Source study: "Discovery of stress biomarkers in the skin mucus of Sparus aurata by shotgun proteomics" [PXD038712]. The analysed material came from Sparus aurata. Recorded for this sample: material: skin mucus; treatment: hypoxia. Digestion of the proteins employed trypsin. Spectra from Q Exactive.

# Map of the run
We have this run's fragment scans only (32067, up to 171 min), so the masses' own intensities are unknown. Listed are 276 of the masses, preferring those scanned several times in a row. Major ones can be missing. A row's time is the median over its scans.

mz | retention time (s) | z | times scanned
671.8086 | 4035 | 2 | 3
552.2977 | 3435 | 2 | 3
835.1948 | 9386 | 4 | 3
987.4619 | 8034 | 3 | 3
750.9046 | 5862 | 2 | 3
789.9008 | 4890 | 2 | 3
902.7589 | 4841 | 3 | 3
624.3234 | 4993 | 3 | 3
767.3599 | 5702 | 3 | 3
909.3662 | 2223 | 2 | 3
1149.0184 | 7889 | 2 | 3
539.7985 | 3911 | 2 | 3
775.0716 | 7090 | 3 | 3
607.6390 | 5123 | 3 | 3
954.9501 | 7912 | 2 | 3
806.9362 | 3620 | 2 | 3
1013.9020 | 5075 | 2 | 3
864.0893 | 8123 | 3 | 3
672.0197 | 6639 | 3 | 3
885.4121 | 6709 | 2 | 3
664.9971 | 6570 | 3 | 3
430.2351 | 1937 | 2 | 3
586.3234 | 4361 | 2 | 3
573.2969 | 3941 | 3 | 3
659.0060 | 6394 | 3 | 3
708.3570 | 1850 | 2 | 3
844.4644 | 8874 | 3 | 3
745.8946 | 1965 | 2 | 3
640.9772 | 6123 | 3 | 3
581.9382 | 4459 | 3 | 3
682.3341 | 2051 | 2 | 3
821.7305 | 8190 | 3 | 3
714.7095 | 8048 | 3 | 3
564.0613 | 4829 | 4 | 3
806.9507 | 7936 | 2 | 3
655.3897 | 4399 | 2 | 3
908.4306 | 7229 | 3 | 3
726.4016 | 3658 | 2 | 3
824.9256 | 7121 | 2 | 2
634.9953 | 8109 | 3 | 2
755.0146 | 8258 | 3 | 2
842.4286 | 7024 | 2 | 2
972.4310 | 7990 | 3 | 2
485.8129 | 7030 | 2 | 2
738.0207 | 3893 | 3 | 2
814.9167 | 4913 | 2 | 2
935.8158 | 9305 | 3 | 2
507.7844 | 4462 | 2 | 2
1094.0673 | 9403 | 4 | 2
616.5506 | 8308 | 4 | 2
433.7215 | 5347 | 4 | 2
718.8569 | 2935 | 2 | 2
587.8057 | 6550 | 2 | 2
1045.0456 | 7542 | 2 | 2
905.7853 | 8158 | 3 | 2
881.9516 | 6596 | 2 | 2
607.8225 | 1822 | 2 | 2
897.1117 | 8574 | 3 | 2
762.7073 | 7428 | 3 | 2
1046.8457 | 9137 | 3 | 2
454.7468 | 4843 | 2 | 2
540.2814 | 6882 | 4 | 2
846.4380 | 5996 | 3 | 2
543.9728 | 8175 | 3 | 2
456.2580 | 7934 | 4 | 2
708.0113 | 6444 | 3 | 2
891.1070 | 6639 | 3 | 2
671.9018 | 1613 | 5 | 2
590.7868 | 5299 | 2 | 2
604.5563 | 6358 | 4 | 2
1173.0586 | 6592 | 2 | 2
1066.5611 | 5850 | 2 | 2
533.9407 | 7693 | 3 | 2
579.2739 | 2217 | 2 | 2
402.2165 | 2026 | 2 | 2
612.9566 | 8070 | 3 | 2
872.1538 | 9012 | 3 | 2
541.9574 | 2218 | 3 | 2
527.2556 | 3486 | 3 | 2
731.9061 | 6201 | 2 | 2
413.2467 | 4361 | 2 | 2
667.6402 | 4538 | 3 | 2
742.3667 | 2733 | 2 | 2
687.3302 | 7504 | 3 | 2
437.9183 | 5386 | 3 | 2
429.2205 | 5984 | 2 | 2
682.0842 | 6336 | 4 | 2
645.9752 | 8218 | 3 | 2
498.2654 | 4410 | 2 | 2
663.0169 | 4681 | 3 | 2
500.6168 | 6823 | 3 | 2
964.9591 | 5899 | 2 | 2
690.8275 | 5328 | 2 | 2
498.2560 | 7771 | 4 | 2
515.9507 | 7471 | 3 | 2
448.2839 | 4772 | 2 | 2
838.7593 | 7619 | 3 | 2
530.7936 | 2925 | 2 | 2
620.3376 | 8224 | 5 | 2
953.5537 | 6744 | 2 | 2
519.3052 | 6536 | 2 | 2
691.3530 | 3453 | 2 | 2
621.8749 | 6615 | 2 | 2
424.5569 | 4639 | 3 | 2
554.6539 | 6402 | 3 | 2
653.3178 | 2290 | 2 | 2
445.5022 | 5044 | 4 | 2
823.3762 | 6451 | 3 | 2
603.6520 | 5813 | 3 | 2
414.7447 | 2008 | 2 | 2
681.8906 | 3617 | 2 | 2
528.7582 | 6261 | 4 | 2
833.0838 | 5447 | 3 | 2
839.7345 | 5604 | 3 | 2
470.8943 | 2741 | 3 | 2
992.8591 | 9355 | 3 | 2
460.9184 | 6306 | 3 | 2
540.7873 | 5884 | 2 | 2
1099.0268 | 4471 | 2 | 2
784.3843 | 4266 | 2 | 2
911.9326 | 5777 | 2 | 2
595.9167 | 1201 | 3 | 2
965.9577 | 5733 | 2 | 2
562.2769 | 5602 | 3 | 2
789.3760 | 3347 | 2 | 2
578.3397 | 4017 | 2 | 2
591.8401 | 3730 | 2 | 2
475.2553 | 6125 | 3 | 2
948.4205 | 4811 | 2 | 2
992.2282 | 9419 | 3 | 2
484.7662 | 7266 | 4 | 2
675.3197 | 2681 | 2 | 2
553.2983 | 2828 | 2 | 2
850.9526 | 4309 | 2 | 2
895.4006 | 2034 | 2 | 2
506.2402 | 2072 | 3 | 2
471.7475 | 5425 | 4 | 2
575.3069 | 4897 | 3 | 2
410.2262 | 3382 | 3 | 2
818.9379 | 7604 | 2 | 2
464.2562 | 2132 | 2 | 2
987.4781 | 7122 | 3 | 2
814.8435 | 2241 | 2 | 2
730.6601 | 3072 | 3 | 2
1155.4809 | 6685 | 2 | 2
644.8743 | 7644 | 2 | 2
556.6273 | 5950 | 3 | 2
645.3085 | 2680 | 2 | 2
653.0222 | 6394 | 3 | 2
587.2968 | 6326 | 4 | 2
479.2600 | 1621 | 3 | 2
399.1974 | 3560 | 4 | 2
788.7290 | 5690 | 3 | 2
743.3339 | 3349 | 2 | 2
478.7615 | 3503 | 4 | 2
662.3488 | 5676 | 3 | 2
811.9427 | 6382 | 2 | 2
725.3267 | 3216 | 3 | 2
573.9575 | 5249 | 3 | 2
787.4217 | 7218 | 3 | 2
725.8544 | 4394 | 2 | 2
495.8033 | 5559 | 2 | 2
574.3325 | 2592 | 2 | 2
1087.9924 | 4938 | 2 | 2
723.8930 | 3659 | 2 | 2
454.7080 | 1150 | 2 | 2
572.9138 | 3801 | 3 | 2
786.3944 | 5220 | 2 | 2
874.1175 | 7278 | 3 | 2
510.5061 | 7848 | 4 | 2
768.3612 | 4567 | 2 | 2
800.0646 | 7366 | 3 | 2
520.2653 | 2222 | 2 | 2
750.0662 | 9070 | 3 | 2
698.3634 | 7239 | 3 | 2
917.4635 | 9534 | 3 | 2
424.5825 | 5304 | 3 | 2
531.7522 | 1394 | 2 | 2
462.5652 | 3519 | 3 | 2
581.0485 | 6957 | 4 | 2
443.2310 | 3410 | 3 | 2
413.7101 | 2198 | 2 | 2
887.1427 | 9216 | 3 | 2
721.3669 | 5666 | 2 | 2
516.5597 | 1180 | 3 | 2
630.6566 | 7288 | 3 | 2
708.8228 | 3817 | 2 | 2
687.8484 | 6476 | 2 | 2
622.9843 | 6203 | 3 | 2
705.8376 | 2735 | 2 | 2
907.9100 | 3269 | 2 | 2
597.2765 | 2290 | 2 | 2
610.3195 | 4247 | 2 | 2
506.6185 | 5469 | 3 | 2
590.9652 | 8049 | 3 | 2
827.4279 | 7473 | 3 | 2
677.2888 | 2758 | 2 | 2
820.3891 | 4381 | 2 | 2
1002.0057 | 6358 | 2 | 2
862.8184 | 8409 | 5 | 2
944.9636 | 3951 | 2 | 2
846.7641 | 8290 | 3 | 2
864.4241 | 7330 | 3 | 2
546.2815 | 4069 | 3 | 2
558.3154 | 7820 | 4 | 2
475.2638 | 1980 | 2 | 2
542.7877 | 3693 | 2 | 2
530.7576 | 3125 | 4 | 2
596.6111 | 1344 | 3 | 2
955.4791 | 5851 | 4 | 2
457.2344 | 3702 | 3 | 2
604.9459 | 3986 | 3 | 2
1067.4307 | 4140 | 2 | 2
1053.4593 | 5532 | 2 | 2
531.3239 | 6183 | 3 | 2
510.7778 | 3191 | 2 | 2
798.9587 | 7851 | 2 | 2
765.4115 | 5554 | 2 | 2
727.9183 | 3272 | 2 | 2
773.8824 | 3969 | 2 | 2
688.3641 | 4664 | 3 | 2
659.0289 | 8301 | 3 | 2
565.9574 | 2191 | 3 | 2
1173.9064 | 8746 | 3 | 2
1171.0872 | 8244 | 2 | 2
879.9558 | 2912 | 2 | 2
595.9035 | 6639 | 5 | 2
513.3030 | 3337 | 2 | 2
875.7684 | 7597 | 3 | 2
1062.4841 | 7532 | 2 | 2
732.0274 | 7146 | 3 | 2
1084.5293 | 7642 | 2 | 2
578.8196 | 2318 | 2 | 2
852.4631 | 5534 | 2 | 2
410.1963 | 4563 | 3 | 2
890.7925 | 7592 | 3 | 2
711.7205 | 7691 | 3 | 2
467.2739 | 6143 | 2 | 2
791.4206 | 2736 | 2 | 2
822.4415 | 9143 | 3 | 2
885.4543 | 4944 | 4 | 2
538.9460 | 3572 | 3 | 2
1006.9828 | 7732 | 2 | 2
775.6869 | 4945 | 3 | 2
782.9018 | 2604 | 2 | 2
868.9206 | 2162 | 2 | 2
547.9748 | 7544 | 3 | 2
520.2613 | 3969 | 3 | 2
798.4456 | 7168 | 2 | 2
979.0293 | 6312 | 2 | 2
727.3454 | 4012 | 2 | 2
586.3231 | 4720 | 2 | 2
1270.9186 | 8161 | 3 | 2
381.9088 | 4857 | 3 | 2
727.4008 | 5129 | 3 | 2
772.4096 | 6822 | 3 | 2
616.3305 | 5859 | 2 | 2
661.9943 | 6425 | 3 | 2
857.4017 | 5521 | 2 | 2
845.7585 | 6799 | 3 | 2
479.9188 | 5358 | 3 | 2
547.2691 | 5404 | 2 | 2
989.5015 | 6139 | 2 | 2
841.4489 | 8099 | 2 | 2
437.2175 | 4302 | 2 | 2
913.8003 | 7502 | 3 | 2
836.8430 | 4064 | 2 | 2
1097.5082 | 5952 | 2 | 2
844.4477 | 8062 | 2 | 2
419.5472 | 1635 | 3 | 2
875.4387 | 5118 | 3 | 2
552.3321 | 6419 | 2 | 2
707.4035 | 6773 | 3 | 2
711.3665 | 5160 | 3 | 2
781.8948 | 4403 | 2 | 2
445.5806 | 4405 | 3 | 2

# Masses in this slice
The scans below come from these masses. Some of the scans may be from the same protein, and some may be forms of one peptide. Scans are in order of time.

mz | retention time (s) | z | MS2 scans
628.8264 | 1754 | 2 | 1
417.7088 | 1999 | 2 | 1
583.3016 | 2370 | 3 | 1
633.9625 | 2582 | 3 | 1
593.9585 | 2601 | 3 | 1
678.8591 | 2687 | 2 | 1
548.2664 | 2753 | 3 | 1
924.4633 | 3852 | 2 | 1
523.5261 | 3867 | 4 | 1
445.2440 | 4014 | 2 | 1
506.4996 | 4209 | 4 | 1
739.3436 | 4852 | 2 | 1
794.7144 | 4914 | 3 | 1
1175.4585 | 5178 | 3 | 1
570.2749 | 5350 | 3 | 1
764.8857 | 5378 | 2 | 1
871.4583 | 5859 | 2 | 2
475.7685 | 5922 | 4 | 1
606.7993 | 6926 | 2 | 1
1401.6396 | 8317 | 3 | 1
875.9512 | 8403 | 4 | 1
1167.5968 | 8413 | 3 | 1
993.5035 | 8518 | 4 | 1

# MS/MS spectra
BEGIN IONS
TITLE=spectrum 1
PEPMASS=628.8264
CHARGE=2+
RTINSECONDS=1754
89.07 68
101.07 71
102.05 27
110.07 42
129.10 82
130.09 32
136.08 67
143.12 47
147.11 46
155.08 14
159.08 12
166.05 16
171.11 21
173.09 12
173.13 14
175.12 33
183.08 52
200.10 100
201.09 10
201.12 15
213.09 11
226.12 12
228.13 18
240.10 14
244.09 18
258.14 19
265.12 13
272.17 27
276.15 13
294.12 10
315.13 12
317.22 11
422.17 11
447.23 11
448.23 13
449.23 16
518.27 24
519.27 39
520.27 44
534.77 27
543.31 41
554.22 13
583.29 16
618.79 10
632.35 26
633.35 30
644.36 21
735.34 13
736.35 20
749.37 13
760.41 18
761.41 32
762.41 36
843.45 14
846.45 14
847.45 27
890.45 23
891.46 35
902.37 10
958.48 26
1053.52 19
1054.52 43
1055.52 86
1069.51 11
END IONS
Suggested sequence: AVQDAQTPEGLK 0.99
Protein: IQ motif containing GTPase activating protein 2 (IQGAP2, A0A671TM12)
Fragment ions: Q immonium = 101.07, E immonium = 102.05, y1-H2O = 129.10, y1-NH3 = 130.09, a2 = 143.12, y1 = 147.11, b2 = 171.11, y3 = 317.22, y10-H2O 2+ = 534.77, y5 = 543.31, y6 = 644.36, y8 = 843.45, y9 = 958.48, y10-NH3 = 1069.51

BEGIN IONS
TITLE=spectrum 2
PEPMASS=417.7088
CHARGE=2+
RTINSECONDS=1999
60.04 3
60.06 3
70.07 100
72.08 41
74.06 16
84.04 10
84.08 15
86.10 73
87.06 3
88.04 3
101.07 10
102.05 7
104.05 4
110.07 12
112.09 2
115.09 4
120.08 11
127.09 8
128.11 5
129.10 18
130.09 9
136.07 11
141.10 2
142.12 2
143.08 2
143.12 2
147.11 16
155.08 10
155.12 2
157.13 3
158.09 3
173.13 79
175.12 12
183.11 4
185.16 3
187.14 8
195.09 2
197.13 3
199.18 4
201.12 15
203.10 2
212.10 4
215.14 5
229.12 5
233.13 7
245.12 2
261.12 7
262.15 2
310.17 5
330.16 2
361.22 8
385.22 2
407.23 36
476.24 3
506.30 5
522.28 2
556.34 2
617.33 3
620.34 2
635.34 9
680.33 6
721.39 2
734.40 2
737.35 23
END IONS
Suggested sequence: PGGFDVSR 0.95
Protein: DNA helicase (XRCC6, A0A671TZ73)
Fragment ions: S immonium = 60.04, P immonium = 70.07, V immonium = 72.08, D immonium = 88.04, R-NH3 immonium = 112.09, F immonium = 120.08, a2 = 127.09, b2 = 155.08, y1-NH3 = 158.09, y1 = 175.12, b3 = 212.10, y2-NH3 = 245.12, y2 = 262.15, y3 = 361.22, y4 = 476.24, y6 = 680.33, y7 = 737.35

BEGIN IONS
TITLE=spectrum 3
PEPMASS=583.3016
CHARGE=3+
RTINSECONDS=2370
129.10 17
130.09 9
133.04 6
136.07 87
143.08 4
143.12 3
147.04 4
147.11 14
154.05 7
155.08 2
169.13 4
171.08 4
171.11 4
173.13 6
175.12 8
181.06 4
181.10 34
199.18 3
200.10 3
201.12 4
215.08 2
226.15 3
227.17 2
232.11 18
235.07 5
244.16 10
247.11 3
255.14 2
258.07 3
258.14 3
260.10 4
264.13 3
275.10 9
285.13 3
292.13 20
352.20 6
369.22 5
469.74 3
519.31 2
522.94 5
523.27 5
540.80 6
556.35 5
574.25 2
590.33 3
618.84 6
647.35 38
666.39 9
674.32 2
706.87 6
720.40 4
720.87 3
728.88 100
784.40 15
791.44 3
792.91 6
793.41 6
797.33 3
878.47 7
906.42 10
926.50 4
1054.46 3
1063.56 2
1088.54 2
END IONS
Suggested sequence: YQYGGVNSGRPVTPPR 0.99
Protein: a variant or close relative of Serine/threonine-protein phosphatase (ppp1caa, A0A671Y8N4)
Fragment ions: Y immonium = 136.07, internal VT-CO = 173.13, y1 = 175.12, internal VT = 201.12, y2-NH3 = 255.14, a2 = 264.13, b2-NH3 = 275.10, b2 = 292.13, y3-NH3 = 352.20, y3 = 369.22, y10 2+ = 540.80, y11 2+ = 590.33, y12 2+ = 618.84, y13 2+ = 647.35, y6 = 666.39, y14 2+ = 728.88, y15-NH3 2+ = 784.40, y15 2+ = 792.91, y15 2+ M+1 = 793.41, y10-NH3 = 1063.56

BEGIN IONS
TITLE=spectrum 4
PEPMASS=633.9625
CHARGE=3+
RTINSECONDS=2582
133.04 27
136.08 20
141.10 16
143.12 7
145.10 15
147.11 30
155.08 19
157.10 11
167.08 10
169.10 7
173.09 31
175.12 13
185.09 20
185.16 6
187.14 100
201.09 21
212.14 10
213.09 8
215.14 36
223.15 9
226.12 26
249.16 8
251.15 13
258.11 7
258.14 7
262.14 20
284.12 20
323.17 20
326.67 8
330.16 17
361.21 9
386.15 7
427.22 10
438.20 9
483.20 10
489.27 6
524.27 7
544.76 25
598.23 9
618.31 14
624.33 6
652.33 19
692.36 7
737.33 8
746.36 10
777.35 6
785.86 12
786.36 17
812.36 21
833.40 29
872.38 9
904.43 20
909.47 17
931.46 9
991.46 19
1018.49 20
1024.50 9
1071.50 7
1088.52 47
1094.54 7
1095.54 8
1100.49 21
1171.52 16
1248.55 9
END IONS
Suggested sequence: TLDPPQC(cam)PSASQEQVDK 0.99
Protein: DNA helicase (XRCC6, A0A671TZ73)
Fragment ions: C(cam) immonium = 133.04, y1 = 147.11, internal PS-CO = 157.10, internal PS-H2O = 167.08, internal PS = 185.09, a2 = 187.14, internal DP = 213.09, b2 = 215.14, internal PQ = 226.12, internal QE = 258.11, y2 = 262.14, internal PPQ = 323.17, b3 = 330.16, y3 = 361.21, internal PQC(cam) = 386.15, b4 = 427.22, internal DPPQ = 438.20, internal PPQC(cam) = 483.20, y4 = 489.27, b5 = 524.27, y10 2+ = 544.76, y5 = 618.31, a6 = 624.33, b6 = 652.33, y13 2+ = 737.33, y6 = 746.36, y14 2+ = 785.86, y14 2+ M+1 = 786.36, b7 = 812.36, y7 = 833.40, y8 = 904.43, y9 = 991.46, y10 = 1088.52, y11 = 1248.55

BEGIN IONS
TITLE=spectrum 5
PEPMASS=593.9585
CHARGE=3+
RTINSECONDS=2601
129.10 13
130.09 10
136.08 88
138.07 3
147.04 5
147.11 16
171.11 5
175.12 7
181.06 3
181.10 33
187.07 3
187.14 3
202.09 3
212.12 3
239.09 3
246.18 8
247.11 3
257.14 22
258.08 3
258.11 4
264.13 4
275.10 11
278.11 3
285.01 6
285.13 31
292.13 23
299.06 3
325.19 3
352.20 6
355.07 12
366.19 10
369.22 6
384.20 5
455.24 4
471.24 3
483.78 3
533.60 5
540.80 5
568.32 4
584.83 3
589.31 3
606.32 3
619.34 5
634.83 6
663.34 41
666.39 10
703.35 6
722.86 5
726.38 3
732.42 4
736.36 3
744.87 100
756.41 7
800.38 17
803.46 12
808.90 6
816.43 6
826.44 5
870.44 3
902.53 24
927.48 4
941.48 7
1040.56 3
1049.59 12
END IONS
Suggested sequence: YQYGGMNSGRPVTPPR 0.99
Protein: a variant or close relative of Serine/threonine-protein phosphatase (ppp1caa, A0A671Y8N4)
Fragment ions: Y immonium = 136.08, y1 = 175.12, a2 = 264.13, b2-NH3 = 275.10, internal YGG = 278.11, b2 = 292.13, y6-NH3 2+ = 325.19, y3-NH3 = 352.20, y3 = 369.22, y9 2+ = 483.78, y10 2+ = 540.80, y11 2+ = 606.32, y12 2+ = 634.83, y13 2+ = 663.34, y6 = 666.39, y14-NH3 2+ = 736.36, y14 2+ = 744.87, y15-NH3 2+ = 800.38, y15 2+ = 808.90
Another precursor seems to contribute: HFVALSTNAVK, 2+, precursor 593.83. Ions: y1 = 147.11, y2 = 246.18, b2 = 285.13, b3 = 384.20, b4 = 455.24, b5 = 568.32, y6 = 619.34, y7 = 732.42, y8 = 803.46, b8 = 870.44, y9 = 902.53, b9 = 941.48, y10 = 1049.59

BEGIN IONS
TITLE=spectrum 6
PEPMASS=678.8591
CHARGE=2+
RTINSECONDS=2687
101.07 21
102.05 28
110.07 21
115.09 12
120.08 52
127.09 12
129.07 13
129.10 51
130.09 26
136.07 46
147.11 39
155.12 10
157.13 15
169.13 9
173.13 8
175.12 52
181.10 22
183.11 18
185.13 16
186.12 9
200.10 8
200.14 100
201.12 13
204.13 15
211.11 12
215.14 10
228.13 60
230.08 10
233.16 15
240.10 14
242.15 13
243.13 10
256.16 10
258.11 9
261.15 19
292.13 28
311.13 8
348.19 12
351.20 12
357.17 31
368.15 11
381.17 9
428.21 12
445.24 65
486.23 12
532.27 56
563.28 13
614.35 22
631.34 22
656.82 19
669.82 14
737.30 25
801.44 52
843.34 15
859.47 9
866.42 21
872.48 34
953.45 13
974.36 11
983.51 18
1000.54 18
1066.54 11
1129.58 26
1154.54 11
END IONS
Suggested sequence: NLEQAGLVSPSNK 0.99
Protein: IQ motif containing GTPase activating protein 2 (IQGAP2, A0A671TM12)
Fragment ions: Q immonium = 101.07, E immonium = 102.05, internal AG = 129.07, y1-H2O = 129.10, y1-NH3 = 130.09, y1 = 147.11, internal QA = 200.10, a2 = 200.14, b2-NH3 = 211.11, internal LE-CO = 215.14, b2 = 228.13, internal EQ-H2O = 240.10, internal AGL = 242.15, internal LE = 243.13, internal EQ = 258.11, y2 = 261.15, y3 = 348.19, b3 = 357.17, y4-NH3 = 428.21, y4 = 445.24, y5 = 532.27, y6 = 631.34, y8 = 801.44, y9 = 872.48, y10-NH3 = 983.51, y10 = 1000.54, y11 = 1129.58

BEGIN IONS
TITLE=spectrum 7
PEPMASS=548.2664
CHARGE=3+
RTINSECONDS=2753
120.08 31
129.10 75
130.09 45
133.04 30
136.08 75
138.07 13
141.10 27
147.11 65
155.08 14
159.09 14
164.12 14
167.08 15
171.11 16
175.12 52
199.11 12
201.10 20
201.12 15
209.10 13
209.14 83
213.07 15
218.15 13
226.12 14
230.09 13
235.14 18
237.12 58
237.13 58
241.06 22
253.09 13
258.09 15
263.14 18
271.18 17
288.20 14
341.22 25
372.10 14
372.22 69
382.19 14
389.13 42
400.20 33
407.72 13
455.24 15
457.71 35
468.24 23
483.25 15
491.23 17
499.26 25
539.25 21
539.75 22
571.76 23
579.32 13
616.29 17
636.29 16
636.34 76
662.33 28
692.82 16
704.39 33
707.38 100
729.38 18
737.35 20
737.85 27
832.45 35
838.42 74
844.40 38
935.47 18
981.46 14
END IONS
Suggested sequence: HVYVYHDLDEPGAK 0.99
Protein: DNA helicase (XRCC6, A0A671TZ73)
Fragment ions: y1-H2O = 129.10, y1-NH3 = 130.09, Y immonium = 136.08, y1 = 147.11, y2-NH3 = 201.12, a2 = 209.14, y2 = 218.15, internal PGA = 226.12, b2 = 237.13, y4 = 372.22, b3-H2O = 382.19, b3 = 400.20, b7 2+ = 457.71, y5-H2O = 483.25, y9 2+ = 491.23, b4 = 499.26, b9 2+ = 571.76, y6 = 616.29, b10 2+ = 636.29, b5 = 662.33, y7 = 729.38, y8 = 844.40, y9 = 981.46

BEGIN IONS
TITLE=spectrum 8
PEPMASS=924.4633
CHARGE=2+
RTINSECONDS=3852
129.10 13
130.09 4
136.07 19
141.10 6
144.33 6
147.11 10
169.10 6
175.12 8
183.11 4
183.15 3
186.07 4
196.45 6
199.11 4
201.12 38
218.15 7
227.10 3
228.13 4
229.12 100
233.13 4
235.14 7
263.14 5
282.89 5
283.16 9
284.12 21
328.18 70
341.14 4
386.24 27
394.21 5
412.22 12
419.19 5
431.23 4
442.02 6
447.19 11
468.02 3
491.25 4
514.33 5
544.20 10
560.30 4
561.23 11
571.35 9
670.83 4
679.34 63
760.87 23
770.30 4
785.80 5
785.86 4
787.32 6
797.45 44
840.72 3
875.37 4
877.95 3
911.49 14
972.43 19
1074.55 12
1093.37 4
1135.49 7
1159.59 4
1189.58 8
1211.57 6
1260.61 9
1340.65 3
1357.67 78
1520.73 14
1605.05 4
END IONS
Suggested sequence: DLVYPADYNPEGKPAAK 0.99
Protein: DNA helicase (XRCC6, A0A671TZ73)
Fragment ions: y1-H2O = 129.10, y1-NH3 = 130.09, Y immonium = 136.07, internal PA-CO = 141.10, y1 = 147.11, internal PA = 169.10, internal PE-CO = 199.11, a2 = 201.12, y2 = 218.15, internal PE = 227.10, b2 = 229.12, internal VY-CO = 235.14, internal VY = 263.14, internal PAD = 284.12, b3 = 328.18, internal NPE = 341.14, y4 = 386.24, internal PEGK = 412.22, internal VYPA = 431.23, internal YPAD = 447.19, b4 = 491.25, y5 = 514.33, internal PADYN = 561.23, y6 = 571.35, y13-NH3 2+ = 670.83, y13 2+ = 679.34, y14 2+ = 760.87, y8 = 797.45, y9 = 911.49, y10 = 1074.55, y11 = 1189.58, y12 = 1260.61, y13-NH3 = 1340.65, y13 = 1357.67, y14 = 1520.73

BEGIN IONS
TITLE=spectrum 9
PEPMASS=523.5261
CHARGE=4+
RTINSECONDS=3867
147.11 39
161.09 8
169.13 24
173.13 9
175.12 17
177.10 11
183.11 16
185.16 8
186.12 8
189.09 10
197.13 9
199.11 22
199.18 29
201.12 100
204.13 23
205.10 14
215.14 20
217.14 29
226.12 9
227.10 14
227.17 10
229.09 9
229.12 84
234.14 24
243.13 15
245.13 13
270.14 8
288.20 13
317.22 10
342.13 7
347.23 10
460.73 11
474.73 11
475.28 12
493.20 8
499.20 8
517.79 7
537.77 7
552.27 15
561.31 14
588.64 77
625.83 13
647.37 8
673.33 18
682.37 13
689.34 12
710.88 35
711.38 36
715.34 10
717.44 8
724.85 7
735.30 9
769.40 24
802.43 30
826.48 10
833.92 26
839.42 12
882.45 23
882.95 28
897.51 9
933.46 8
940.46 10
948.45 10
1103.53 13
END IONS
Suggested sequence: VEVPEDELRAHVQNGTLGK 0.99
Protein: DNA helicase (XRCC6, A0A671TZ73)
Fragment ions: y1 = 147.11, y2-H2O = 186.12, a2 = 201.12, y2 = 204.13, b2 = 229.12, y3 = 317.22, internal PED = 342.13, y5 = 475.28, y16 3+ = 588.64, y12 2+ = 647.37, y14 2+ = 769.40, y15 2+ = 833.92, y16 2+ = 882.45, y16 2+ M+1 = 882.95

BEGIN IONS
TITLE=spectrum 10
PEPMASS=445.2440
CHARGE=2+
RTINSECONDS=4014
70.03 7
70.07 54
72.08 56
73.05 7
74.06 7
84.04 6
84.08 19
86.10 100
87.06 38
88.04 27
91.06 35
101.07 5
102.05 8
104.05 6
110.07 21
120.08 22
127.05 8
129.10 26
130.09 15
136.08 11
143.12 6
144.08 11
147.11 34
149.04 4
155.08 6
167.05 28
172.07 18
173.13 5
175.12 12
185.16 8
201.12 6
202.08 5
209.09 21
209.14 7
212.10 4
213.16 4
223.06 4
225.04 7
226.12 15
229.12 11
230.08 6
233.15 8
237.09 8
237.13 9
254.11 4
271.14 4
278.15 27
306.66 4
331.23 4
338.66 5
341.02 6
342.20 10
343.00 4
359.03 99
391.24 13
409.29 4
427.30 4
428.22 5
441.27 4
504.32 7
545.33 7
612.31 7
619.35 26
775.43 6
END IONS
Suggested sequence: NGVDLLMK 0.99
Protein: Actin-related protein 2/3 complex subunit 5 (ARPC5, A0A671W2C8)
Fragment ions: V immonium = 72.08, K-NH3 immonium = 84.08, L/I immonium = 86.10, a1 = 87.06, D immonium = 88.04, M immonium = 104.05, y1-H2O = 129.10, y1-NH3 = 130.09, a2 = 144.08, y1 = 147.11, b2 = 172.07, b3-NH3 = 254.11, b3 = 271.14, y2 = 278.15, internal DLL = 342.20, y3 = 391.24, internal VDLL = 441.27, y4 = 504.32, y5 = 619.35, y7 = 775.43

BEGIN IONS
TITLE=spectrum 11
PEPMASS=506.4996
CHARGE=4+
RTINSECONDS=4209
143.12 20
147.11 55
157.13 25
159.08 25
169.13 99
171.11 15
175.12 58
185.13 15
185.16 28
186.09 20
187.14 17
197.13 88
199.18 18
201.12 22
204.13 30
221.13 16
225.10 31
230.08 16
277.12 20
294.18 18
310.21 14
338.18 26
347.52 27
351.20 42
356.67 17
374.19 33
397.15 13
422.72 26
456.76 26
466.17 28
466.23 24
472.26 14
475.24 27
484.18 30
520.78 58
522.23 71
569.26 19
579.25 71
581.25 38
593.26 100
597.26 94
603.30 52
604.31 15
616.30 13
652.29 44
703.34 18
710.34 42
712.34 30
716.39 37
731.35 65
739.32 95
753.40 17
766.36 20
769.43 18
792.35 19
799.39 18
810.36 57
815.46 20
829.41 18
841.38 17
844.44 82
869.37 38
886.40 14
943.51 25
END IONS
Suggested sequence: YRSDAFENPVIQQHYR 0.99
Protein: a variant or close relative of DNA helicase (XRCC6, A0A671TZ73)
Fragment ions: y1 = 175.12, internal PVI = 310.21, y2 = 338.18, y8 3+ = 347.52, y6 2+ = 422.72, y7 2+ = 472.26, y3 = 475.24, y8 2+ = 520.78, b4 = 522.23, b5 = 593.26, y4 = 603.30, y5 = 731.35, b13-NH3 2+ = 766.36, a7 = 841.38, y6 = 844.44, b7 = 869.37, y7 = 943.51
Another precursor seems to contribute: SHDGSLLASADDFGK, 3+, precursor 507.24. Ions: y1 = 147.11, y2 = 204.13, b2 = 225.10, y3 = 351.20, b4 = 397.15, y4 = 466.23, b5 = 484.18, y5 = 581.25, b6 = 597.26, y6 = 652.29, b7 = 710.34, y7 = 739.32, y8 = 810.36

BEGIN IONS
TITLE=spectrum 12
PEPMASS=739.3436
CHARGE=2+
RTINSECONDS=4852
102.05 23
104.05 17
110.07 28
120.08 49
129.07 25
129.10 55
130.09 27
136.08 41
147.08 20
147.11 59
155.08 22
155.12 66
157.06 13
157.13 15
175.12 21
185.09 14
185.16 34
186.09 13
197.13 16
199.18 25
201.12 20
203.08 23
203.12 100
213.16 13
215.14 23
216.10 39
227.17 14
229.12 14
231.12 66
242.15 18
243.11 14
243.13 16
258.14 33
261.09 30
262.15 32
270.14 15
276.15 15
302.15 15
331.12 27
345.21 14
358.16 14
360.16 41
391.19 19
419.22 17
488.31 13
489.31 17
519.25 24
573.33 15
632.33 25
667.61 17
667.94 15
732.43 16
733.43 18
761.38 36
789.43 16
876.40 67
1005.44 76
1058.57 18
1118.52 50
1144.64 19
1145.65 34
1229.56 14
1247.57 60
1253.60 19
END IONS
Suggested sequence: VMELEDELQESR 0.99
Protein: Golgin A3 (GOLGA3, A0A671TGZ9)
Fragment ions: E immonium = 102.05, M immonium = 104.05, y1 = 175.12, a2 = 203.12, b2 = 231.12, y2 = 262.15, internal LED = 358.16, b3 = 360.16, y3 = 391.19, y4 = 519.25, y5 = 632.33, y6 = 761.38, y7 = 876.40, y8 = 1005.44, y9 = 1118.52, y10-H2O = 1229.56, y10 = 1247.57

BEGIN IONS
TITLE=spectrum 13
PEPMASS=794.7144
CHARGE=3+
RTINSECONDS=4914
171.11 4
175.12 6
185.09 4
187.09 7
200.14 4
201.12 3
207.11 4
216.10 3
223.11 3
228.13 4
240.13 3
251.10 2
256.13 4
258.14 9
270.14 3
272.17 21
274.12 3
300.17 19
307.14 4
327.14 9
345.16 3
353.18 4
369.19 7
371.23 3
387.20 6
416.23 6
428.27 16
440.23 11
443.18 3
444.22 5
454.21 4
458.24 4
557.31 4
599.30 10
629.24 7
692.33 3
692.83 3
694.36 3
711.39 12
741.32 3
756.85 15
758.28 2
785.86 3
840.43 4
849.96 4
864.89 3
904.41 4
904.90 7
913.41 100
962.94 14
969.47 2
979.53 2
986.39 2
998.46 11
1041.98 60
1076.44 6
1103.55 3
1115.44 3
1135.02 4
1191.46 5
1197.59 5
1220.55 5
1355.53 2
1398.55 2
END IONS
Suggested sequence: IWSAVPTDEADEVEEPADRPR 0.99
Protein: Ribosome biogenesis protein WDR12 (WDR12, A0A671Z2I9)
Fragment ions: internal AV = 171.11, y1 = 175.12, internal SAV-H2O = 240.13, internal SAV = 258.14, y2 = 272.17, internal WS = 274.12, b2 = 300.17, internal WSA-H2O = 327.14, internal WSA = 345.16, b3-H2O = 369.19, b3 = 387.20, y3 = 428.27, b4-H2O = 440.23, internal PTDE = 443.18, internal WSAV = 444.22, b4 = 458.24, b5 = 557.31, y10 2+ = 599.30, internal PTDEAD = 629.24, y12 2+ = 692.33, y12 2+ M+1 = 692.83, y6-NH3 = 694.36, y6 = 711.39, y13 2+ = 756.85, y7 = 840.43, y15 2+ = 864.89, y16-H2O 2+ = 904.41, y16-NH3 2+ = 904.90, y16 2+ = 913.41, y17 2+ = 962.94, y8 = 969.47, y18 2+ = 998.46, y19 2+ = 1041.98, y20 2+ = 1135.02, y10 = 1197.59

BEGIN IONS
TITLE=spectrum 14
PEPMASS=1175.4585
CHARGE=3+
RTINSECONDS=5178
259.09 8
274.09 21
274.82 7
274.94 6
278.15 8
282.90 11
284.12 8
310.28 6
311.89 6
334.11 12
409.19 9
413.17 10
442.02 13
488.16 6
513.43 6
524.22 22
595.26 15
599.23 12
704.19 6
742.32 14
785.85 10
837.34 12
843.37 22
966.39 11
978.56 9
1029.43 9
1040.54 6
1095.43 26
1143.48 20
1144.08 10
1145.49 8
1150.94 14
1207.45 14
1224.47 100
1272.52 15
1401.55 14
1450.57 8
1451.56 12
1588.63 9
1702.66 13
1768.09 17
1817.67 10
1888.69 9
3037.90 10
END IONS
Suggested sequence: VENNHQDEEEPEGEADDGEEENGETFADMMK 0.99
Protein: Pseudouridylate synthase 7 homolog (PUS7, A0A671YT09)
Fragment ions: internal EE = 259.09, y2 = 278.15, internal PEG = 284.12, y3 = 409.19, internal EPEG = 413.17, y4 = 524.22, y5 = 595.26, internal PEGEAD = 599.23, y6 = 742.32, b7 = 837.34, y7 = 843.37, b8 = 966.39, y9 = 1029.43, b9 = 1095.43, y10 = 1143.48, y21 2+ = 1150.94, b10-NH3 = 1207.45, b10 = 1224.47, y11 = 1272.52, y12 = 1401.55, b12 = 1450.57, b12 M+1 = 1451.56, y15 = 1702.66, y16 = 1817.67, y17 = 1888.69

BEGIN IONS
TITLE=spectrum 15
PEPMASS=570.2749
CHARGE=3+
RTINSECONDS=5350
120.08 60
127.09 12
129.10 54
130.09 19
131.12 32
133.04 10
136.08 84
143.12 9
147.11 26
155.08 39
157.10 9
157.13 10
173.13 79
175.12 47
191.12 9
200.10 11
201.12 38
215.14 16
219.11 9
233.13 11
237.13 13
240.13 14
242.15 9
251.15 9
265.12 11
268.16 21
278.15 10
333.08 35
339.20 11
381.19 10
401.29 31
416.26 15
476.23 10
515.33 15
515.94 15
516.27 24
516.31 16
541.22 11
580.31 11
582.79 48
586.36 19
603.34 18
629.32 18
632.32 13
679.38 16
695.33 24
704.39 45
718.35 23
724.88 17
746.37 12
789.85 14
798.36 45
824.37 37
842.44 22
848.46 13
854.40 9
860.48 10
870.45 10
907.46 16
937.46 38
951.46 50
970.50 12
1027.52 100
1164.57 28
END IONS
Suggested sequence: IC(cam)GDVHGQYYDLLR 0.99
Protein: Serine/threonine-protein phosphatase (ppp1caa, A0A671Y8N4)
Fragment ions: C(cam) immonium = 133.04, Y immonium = 136.08, y1 = 175.12, internal C(cam)GD = 333.08, y3 = 401.29, y4 = 516.31, y9 2+ = 582.79, y10 2+ = 632.32, y5 = 679.38, y12 2+ = 718.35, y13-NH3 2+ = 789.85, y13 2+ = 798.36, y6 = 842.44, y7 = 970.50, y8 = 1027.52, y9 = 1164.57

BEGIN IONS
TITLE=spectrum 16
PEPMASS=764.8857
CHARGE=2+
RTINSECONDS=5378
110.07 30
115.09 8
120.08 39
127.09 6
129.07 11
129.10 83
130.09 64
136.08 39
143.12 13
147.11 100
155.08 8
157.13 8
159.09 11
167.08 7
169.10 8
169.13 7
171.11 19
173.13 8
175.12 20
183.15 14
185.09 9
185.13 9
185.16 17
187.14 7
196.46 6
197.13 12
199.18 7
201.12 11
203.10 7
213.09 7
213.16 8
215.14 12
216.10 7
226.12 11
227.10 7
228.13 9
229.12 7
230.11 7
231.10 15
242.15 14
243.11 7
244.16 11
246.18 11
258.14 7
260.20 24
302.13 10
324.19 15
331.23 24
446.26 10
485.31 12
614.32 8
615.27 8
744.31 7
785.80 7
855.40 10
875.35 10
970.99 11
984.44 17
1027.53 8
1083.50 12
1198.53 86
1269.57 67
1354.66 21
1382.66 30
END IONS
Suggested sequence: (pyro)-QIVMERDEVDAIK 0.99
Protein: DNA helicase (XRCC6, A0A671TZ73)
Fragment ions: y1-H2O = 129.10, y1-NH3 = 130.09, y1 = 147.11, internal AI-CO = 157.13, internal AI = 185.13, internal IV-CO = 185.16, a2 = 197.13, internal EV-CO = 201.12, internal IV = 213.16, internal EV = 229.12, y2 = 260.20, b3 = 324.19, y3 = 331.23, y4 = 446.26, b7 = 855.40, b8 = 984.44, b9 = 1083.50, b10 = 1198.53, b11 = 1269.57, a12 = 1354.66, b12 = 1382.66

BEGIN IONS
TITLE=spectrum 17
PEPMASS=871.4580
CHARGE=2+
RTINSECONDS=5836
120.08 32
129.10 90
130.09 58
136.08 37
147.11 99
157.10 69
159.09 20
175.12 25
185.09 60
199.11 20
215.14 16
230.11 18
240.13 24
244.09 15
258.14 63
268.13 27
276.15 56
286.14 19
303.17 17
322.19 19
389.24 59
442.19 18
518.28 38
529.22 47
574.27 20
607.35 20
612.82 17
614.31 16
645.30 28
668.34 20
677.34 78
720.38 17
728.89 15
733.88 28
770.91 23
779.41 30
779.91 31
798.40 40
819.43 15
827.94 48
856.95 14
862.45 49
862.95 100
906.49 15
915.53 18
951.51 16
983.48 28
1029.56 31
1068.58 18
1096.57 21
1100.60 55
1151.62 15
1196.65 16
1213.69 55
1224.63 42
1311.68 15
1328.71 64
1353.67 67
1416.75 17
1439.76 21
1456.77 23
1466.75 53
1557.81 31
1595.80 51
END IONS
Suggested sequence: no reliable match

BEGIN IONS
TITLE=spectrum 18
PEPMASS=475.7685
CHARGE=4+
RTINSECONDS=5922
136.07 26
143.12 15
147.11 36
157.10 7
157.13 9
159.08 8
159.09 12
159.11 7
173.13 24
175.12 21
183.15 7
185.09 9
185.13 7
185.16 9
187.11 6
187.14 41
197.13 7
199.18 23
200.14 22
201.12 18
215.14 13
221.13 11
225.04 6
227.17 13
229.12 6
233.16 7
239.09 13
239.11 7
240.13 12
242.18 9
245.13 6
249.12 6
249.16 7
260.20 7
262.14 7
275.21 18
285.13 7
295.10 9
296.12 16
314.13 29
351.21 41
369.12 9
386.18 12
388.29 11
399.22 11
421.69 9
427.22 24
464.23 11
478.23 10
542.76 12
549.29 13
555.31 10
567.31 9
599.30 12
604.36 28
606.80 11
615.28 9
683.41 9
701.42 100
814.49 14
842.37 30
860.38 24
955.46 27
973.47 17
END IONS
Suggested sequence: TFHTQTGSLLLPSEIKK 0.99
Protein: DNA helicase (XRCC6, A0A671TZ73)
Fragment ions: y1 = 147.11, internal PS-CO = 157.10, internal TG = 159.08, internal SL-CO = 173.13, internal PS = 185.09, internal LL-CO = 199.18, internal SL = 201.12, a2 = 221.13, internal LL = 227.17, internal HT = 239.11, internal IK = 242.18, b2 = 249.12, y2 = 275.21, internal FH = 285.13, internal PSE-H2O = 296.12, internal PSE = 314.13, y6 2+ = 351.21, b3 = 386.18, y3 = 388.29, b8-H2O 2+ = 421.69, internal LPSE = 427.22, b9-H2O 2+ = 478.23, internal PSEIK = 555.31, y5 = 604.36, b5 = 615.28, y6-H2O = 683.41, y6 = 701.42, y7 = 814.49, b8-H2O = 842.37, b8 = 860.38, b9-H2O = 955.46, b9 = 973.47

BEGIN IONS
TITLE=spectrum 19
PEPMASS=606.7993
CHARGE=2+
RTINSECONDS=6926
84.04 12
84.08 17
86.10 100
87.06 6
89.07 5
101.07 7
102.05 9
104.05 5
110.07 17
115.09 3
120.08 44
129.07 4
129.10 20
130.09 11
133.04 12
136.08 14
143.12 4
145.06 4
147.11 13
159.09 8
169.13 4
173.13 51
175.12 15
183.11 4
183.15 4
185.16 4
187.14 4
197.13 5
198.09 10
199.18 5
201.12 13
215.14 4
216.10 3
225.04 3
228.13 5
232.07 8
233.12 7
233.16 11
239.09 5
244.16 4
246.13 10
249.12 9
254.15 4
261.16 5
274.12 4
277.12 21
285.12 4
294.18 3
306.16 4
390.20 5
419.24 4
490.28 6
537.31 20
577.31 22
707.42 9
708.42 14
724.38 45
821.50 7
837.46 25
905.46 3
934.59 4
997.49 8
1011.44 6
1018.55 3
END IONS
Suggested sequence: GSAC(cam)LFSALMR 0.99
Protein: DNA helicase (XRCC6, A0A671TZ73)
Fragment ions: L/I immonium = 86.10, M immonium = 104.05, F immonium = 120.08, C(cam) immonium = 133.04, b2 = 145.06, y1 = 175.12, b3-H2O = 198.09, b3 = 216.10, internal AC(cam) = 232.07, internal LF-CO = 233.16, internal C(cam)L-CO = 246.13, internal LF = 261.16, internal C(cam)L = 274.12, y2 = 306.16, y3 = 419.24, y4 = 490.28, y5 = 577.31, y6 = 724.38, y7 = 837.46, y8 = 997.49

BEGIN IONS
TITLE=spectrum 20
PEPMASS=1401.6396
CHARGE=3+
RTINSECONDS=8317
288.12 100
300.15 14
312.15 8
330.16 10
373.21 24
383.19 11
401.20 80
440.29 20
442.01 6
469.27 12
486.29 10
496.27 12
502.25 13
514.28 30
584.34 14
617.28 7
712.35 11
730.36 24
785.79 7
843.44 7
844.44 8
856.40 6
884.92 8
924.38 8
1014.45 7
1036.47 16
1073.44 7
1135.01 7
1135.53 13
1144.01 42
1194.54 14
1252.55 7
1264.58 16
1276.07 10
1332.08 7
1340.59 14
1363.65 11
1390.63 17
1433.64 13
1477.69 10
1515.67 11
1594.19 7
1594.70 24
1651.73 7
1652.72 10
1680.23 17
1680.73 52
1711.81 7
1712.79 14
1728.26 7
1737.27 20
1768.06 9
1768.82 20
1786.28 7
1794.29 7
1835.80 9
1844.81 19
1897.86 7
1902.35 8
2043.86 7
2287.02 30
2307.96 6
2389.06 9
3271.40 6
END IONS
Suggested sequence: not identified

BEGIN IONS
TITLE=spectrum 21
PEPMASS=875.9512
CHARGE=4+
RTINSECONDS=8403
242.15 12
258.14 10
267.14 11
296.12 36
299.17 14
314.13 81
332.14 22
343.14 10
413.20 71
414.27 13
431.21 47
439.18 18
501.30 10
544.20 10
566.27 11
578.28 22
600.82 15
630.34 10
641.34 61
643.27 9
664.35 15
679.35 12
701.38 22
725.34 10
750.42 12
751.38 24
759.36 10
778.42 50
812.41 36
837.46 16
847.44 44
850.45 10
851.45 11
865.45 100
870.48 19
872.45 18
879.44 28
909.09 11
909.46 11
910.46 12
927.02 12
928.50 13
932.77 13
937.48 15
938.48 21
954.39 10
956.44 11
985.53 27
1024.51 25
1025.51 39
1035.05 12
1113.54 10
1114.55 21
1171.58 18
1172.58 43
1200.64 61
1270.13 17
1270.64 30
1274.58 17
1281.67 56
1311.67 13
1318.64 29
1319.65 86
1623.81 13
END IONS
Suggested sequence: FFRDIVSPPEDESELGLQLQPTDKLEELQK 0.90
Protein: DNA helicase (XRCC6, A0A671TZ73)
Fragment ions: y2-NH3 = 258.14, a2 = 267.14, internal PTD-H2O = 296.12, internal GLQ = 299.17, internal PTD = 314.13, internal PPED = 439.18, b4 = 566.27, y10 2+ = 600.82, b5 = 679.35, a6 = 750.42, b6 = 778.42, a7 = 837.46, b7-H2O = 847.44, b7 = 865.45, y15 2+ = 870.48, y23 3+ = 879.44, y16 2+ = 927.02, y18 2+ = 1035.05, b10-NH3 = 1171.58, y10 = 1200.64, y22 2+ = 1270.13, y22 2+ M+1 = 1270.64, y11-NH3 = 1311.67

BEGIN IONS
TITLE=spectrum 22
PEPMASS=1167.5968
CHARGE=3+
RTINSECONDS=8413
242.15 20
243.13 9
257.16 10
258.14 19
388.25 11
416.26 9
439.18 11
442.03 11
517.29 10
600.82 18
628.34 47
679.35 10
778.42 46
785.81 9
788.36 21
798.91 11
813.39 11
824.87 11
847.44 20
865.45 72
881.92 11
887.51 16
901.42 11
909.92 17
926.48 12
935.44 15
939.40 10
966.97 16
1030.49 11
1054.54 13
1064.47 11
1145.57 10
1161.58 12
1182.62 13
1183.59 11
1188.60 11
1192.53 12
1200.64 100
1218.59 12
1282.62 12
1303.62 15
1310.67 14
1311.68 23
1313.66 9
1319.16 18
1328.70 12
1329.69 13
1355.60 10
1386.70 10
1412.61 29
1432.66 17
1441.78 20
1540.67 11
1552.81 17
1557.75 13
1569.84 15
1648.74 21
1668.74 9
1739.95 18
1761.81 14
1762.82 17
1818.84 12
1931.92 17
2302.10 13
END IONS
Same neutral mass as scan 21, in a different charge state and at about the same time. Recurring here: scan 21's b5, b6, b7, y10 and y10 2+.
Suggested sequence: FFRDIVSPPEDESELGLQLQPTDKLEELQK 0.99
Protein: DNA helicase (XRCC6, A0A671TZ73)
Fragment ions: internal LQ = 242.15, internal EL = 243.13, y2-H2O = 257.16, y2-NH3 = 258.14, y3 = 388.25, internal PPED = 439.18, y4 = 517.29, y10 2+ = 600.82, b5 = 679.35, b6 = 778.42, b14 2+ = 824.87, b7-H2O = 847.44, b7 = 865.45, y7 = 887.51, b16-NH3 2+ = 901.42, b16 2+ = 909.92, b18 2+ = 1030.49, p-H2O 3+ = 1161.58, y10-H2O = 1182.62, b10 = 1188.60, y10 = 1200.64, b11 = 1303.62, y11-NH3 = 1311.68, y11 = 1328.70, b12 = 1432.66, y12 = 1441.78, y13-NH3 = 1552.81, y13 = 1569.84, b14 = 1648.74, y15 = 1739.95, b15 = 1761.81, b15 M+1 = 1762.82, b16 = 1818.84, b17 = 1931.92
Another precursor seems to contribute: KLSQDLETTEQLC(cam)SSLQQGYQEFC(cam)PDIQR, 3+, precursor 1167.88. Ions: y3 = 416.26, y5 = 628.34, y6 = 788.36, y7 = 935.44, y8 = 1064.47, y9 = 1192.53, y10 = 1355.60, b12 = 1386.70, y11 = 1412.61, y12 = 1540.67, y13 = 1668.74

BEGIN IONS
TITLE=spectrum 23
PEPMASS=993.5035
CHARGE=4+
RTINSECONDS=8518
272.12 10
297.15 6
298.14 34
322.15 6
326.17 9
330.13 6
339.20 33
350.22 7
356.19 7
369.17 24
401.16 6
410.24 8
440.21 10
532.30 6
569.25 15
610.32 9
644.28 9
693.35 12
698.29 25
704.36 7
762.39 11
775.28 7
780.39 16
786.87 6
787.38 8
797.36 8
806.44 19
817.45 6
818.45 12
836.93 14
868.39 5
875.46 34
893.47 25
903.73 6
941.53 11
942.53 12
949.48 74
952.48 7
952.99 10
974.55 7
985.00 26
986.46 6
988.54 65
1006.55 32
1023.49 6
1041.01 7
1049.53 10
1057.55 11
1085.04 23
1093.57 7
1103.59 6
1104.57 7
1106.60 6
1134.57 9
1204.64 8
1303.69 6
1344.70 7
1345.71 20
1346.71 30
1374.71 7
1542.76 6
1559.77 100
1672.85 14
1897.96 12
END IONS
Suggested sequence: IVHLDDLSIPAEAAEEVAEAPQLPEETEVLTEEQKK 0.99
Protein: Pseudouridylate synthase 7 homolog (PUS7, A0A671YT09)
Fragment ions: internal AEA = 272.12, internal APQ = 297.15, internal PAE = 298.14, internal AEE = 330.13, internal PQL = 339.20, b3 = 350.22, internal PAEA = 369.17, internal EAAE = 401.16, internal APQL = 410.24, internal PAEAA = 440.21, y4 = 532.30, internal PAEAAE = 569.25, b6 = 693.35, y6 = 762.39, y13 2+ = 780.39, b7 = 806.44, y14 2+ = 836.93, b8-H2O = 875.46, b8 = 893.47, y16 2+ = 949.48, y8 = 974.55, y17 2+ = 985.00, b9-H2O = 988.54, b9 = 1006.55, y18-NH3 2+ = 1041.01, y18 2+ = 1049.53, y19 2+ = 1085.04, b10 = 1103.59, y20 2+ = 1134.57, y10 = 1204.64, b12 = 1303.69, b13 = 1374.71, y13-NH3 = 1542.76, y13 = 1559.77, y14 = 1672.85, y16 = 1897.96

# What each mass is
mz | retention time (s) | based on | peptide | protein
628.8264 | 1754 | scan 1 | AVQDAQTPEGLK | IQGAP2
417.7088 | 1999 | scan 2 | PGGFDVSR | XRCC6
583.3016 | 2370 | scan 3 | YQYGGVNSGRPVTPPR | a variant or close relative of ppp1caa
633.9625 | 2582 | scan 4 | TLDPPQC(cam)PSASQEQVDK | XRCC6
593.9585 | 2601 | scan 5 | YQYGGMNSGRPVTPPR | a variant or close relative of ppp1caa
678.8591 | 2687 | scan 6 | NLEQAGLVSPSNK | IQGAP2
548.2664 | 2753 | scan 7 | HVYVYHDLDEPGAK | XRCC6
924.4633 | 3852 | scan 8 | DLVYPADYNPEGKPAAK | XRCC6
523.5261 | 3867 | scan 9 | VEVPEDELRAHVQNGTLGK | XRCC6
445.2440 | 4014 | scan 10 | NGVDLLMK | ARPC5
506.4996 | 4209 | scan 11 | YRSDAFENPVIQQHYR | a variant or close relative of XRCC6
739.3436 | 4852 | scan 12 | VMELEDELQESR | GOLGA3
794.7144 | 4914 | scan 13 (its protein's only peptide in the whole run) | IWSAVPTDEADEVEEPADRPR | WDR12 (rests on one peptide)
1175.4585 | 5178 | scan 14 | VENNHQDEEEPEGEADDGEEENGETFADMMK | PUS7
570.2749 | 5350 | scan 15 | IC(cam)GDVHGQYYDLLR | ppp1caa
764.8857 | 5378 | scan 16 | (pyro)-QIVMERDEVDAIK | XRCC6
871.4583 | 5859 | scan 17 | unassigned | -
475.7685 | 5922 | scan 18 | TFHTQTGSLLLPSEIKK | XRCC6
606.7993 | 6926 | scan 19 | GSAC(cam)LFSALMR | XRCC6
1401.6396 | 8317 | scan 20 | unassigned | -
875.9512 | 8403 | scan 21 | FFRDIVSPPEDESELGLQLQPTDKLEELQK | XRCC6
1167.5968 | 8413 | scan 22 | FFRDIVSPPEDESELGLQLQPTDKLEELQK | XRCC6
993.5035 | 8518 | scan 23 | IVHLDDLSIPAEAAEEVAEAPQLPEETEVLTEEQKK | PUS7

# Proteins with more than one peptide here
- Scans 1 and 6: 2 peptides of IQ motif containing GTPase activating protein 2 (IQGAP2, A0A671TM12). These scans cover residues 1432-1443 and 1469-1481 of its 1662 residues.
- Scans 2, 4, 7, 8, 9, 11, 16, 18, 19, 21 and 22: 10 peptides of DNA helicase (XRCC6, A0A671TZ73) or of its close relatives.
- Scans 3, 5 and 15: 3 peptides of Serine/threonine-protein phosphatase (ppp1caa, A0A671Y8N4) or of its close relatives.
- Scans 14 and 23: 2 peptides of Pseudouridylate synthase 7 homolog (PUS7, A0A671YT09). These scans cover residues 32-62 and 104-139 of its 629 residues.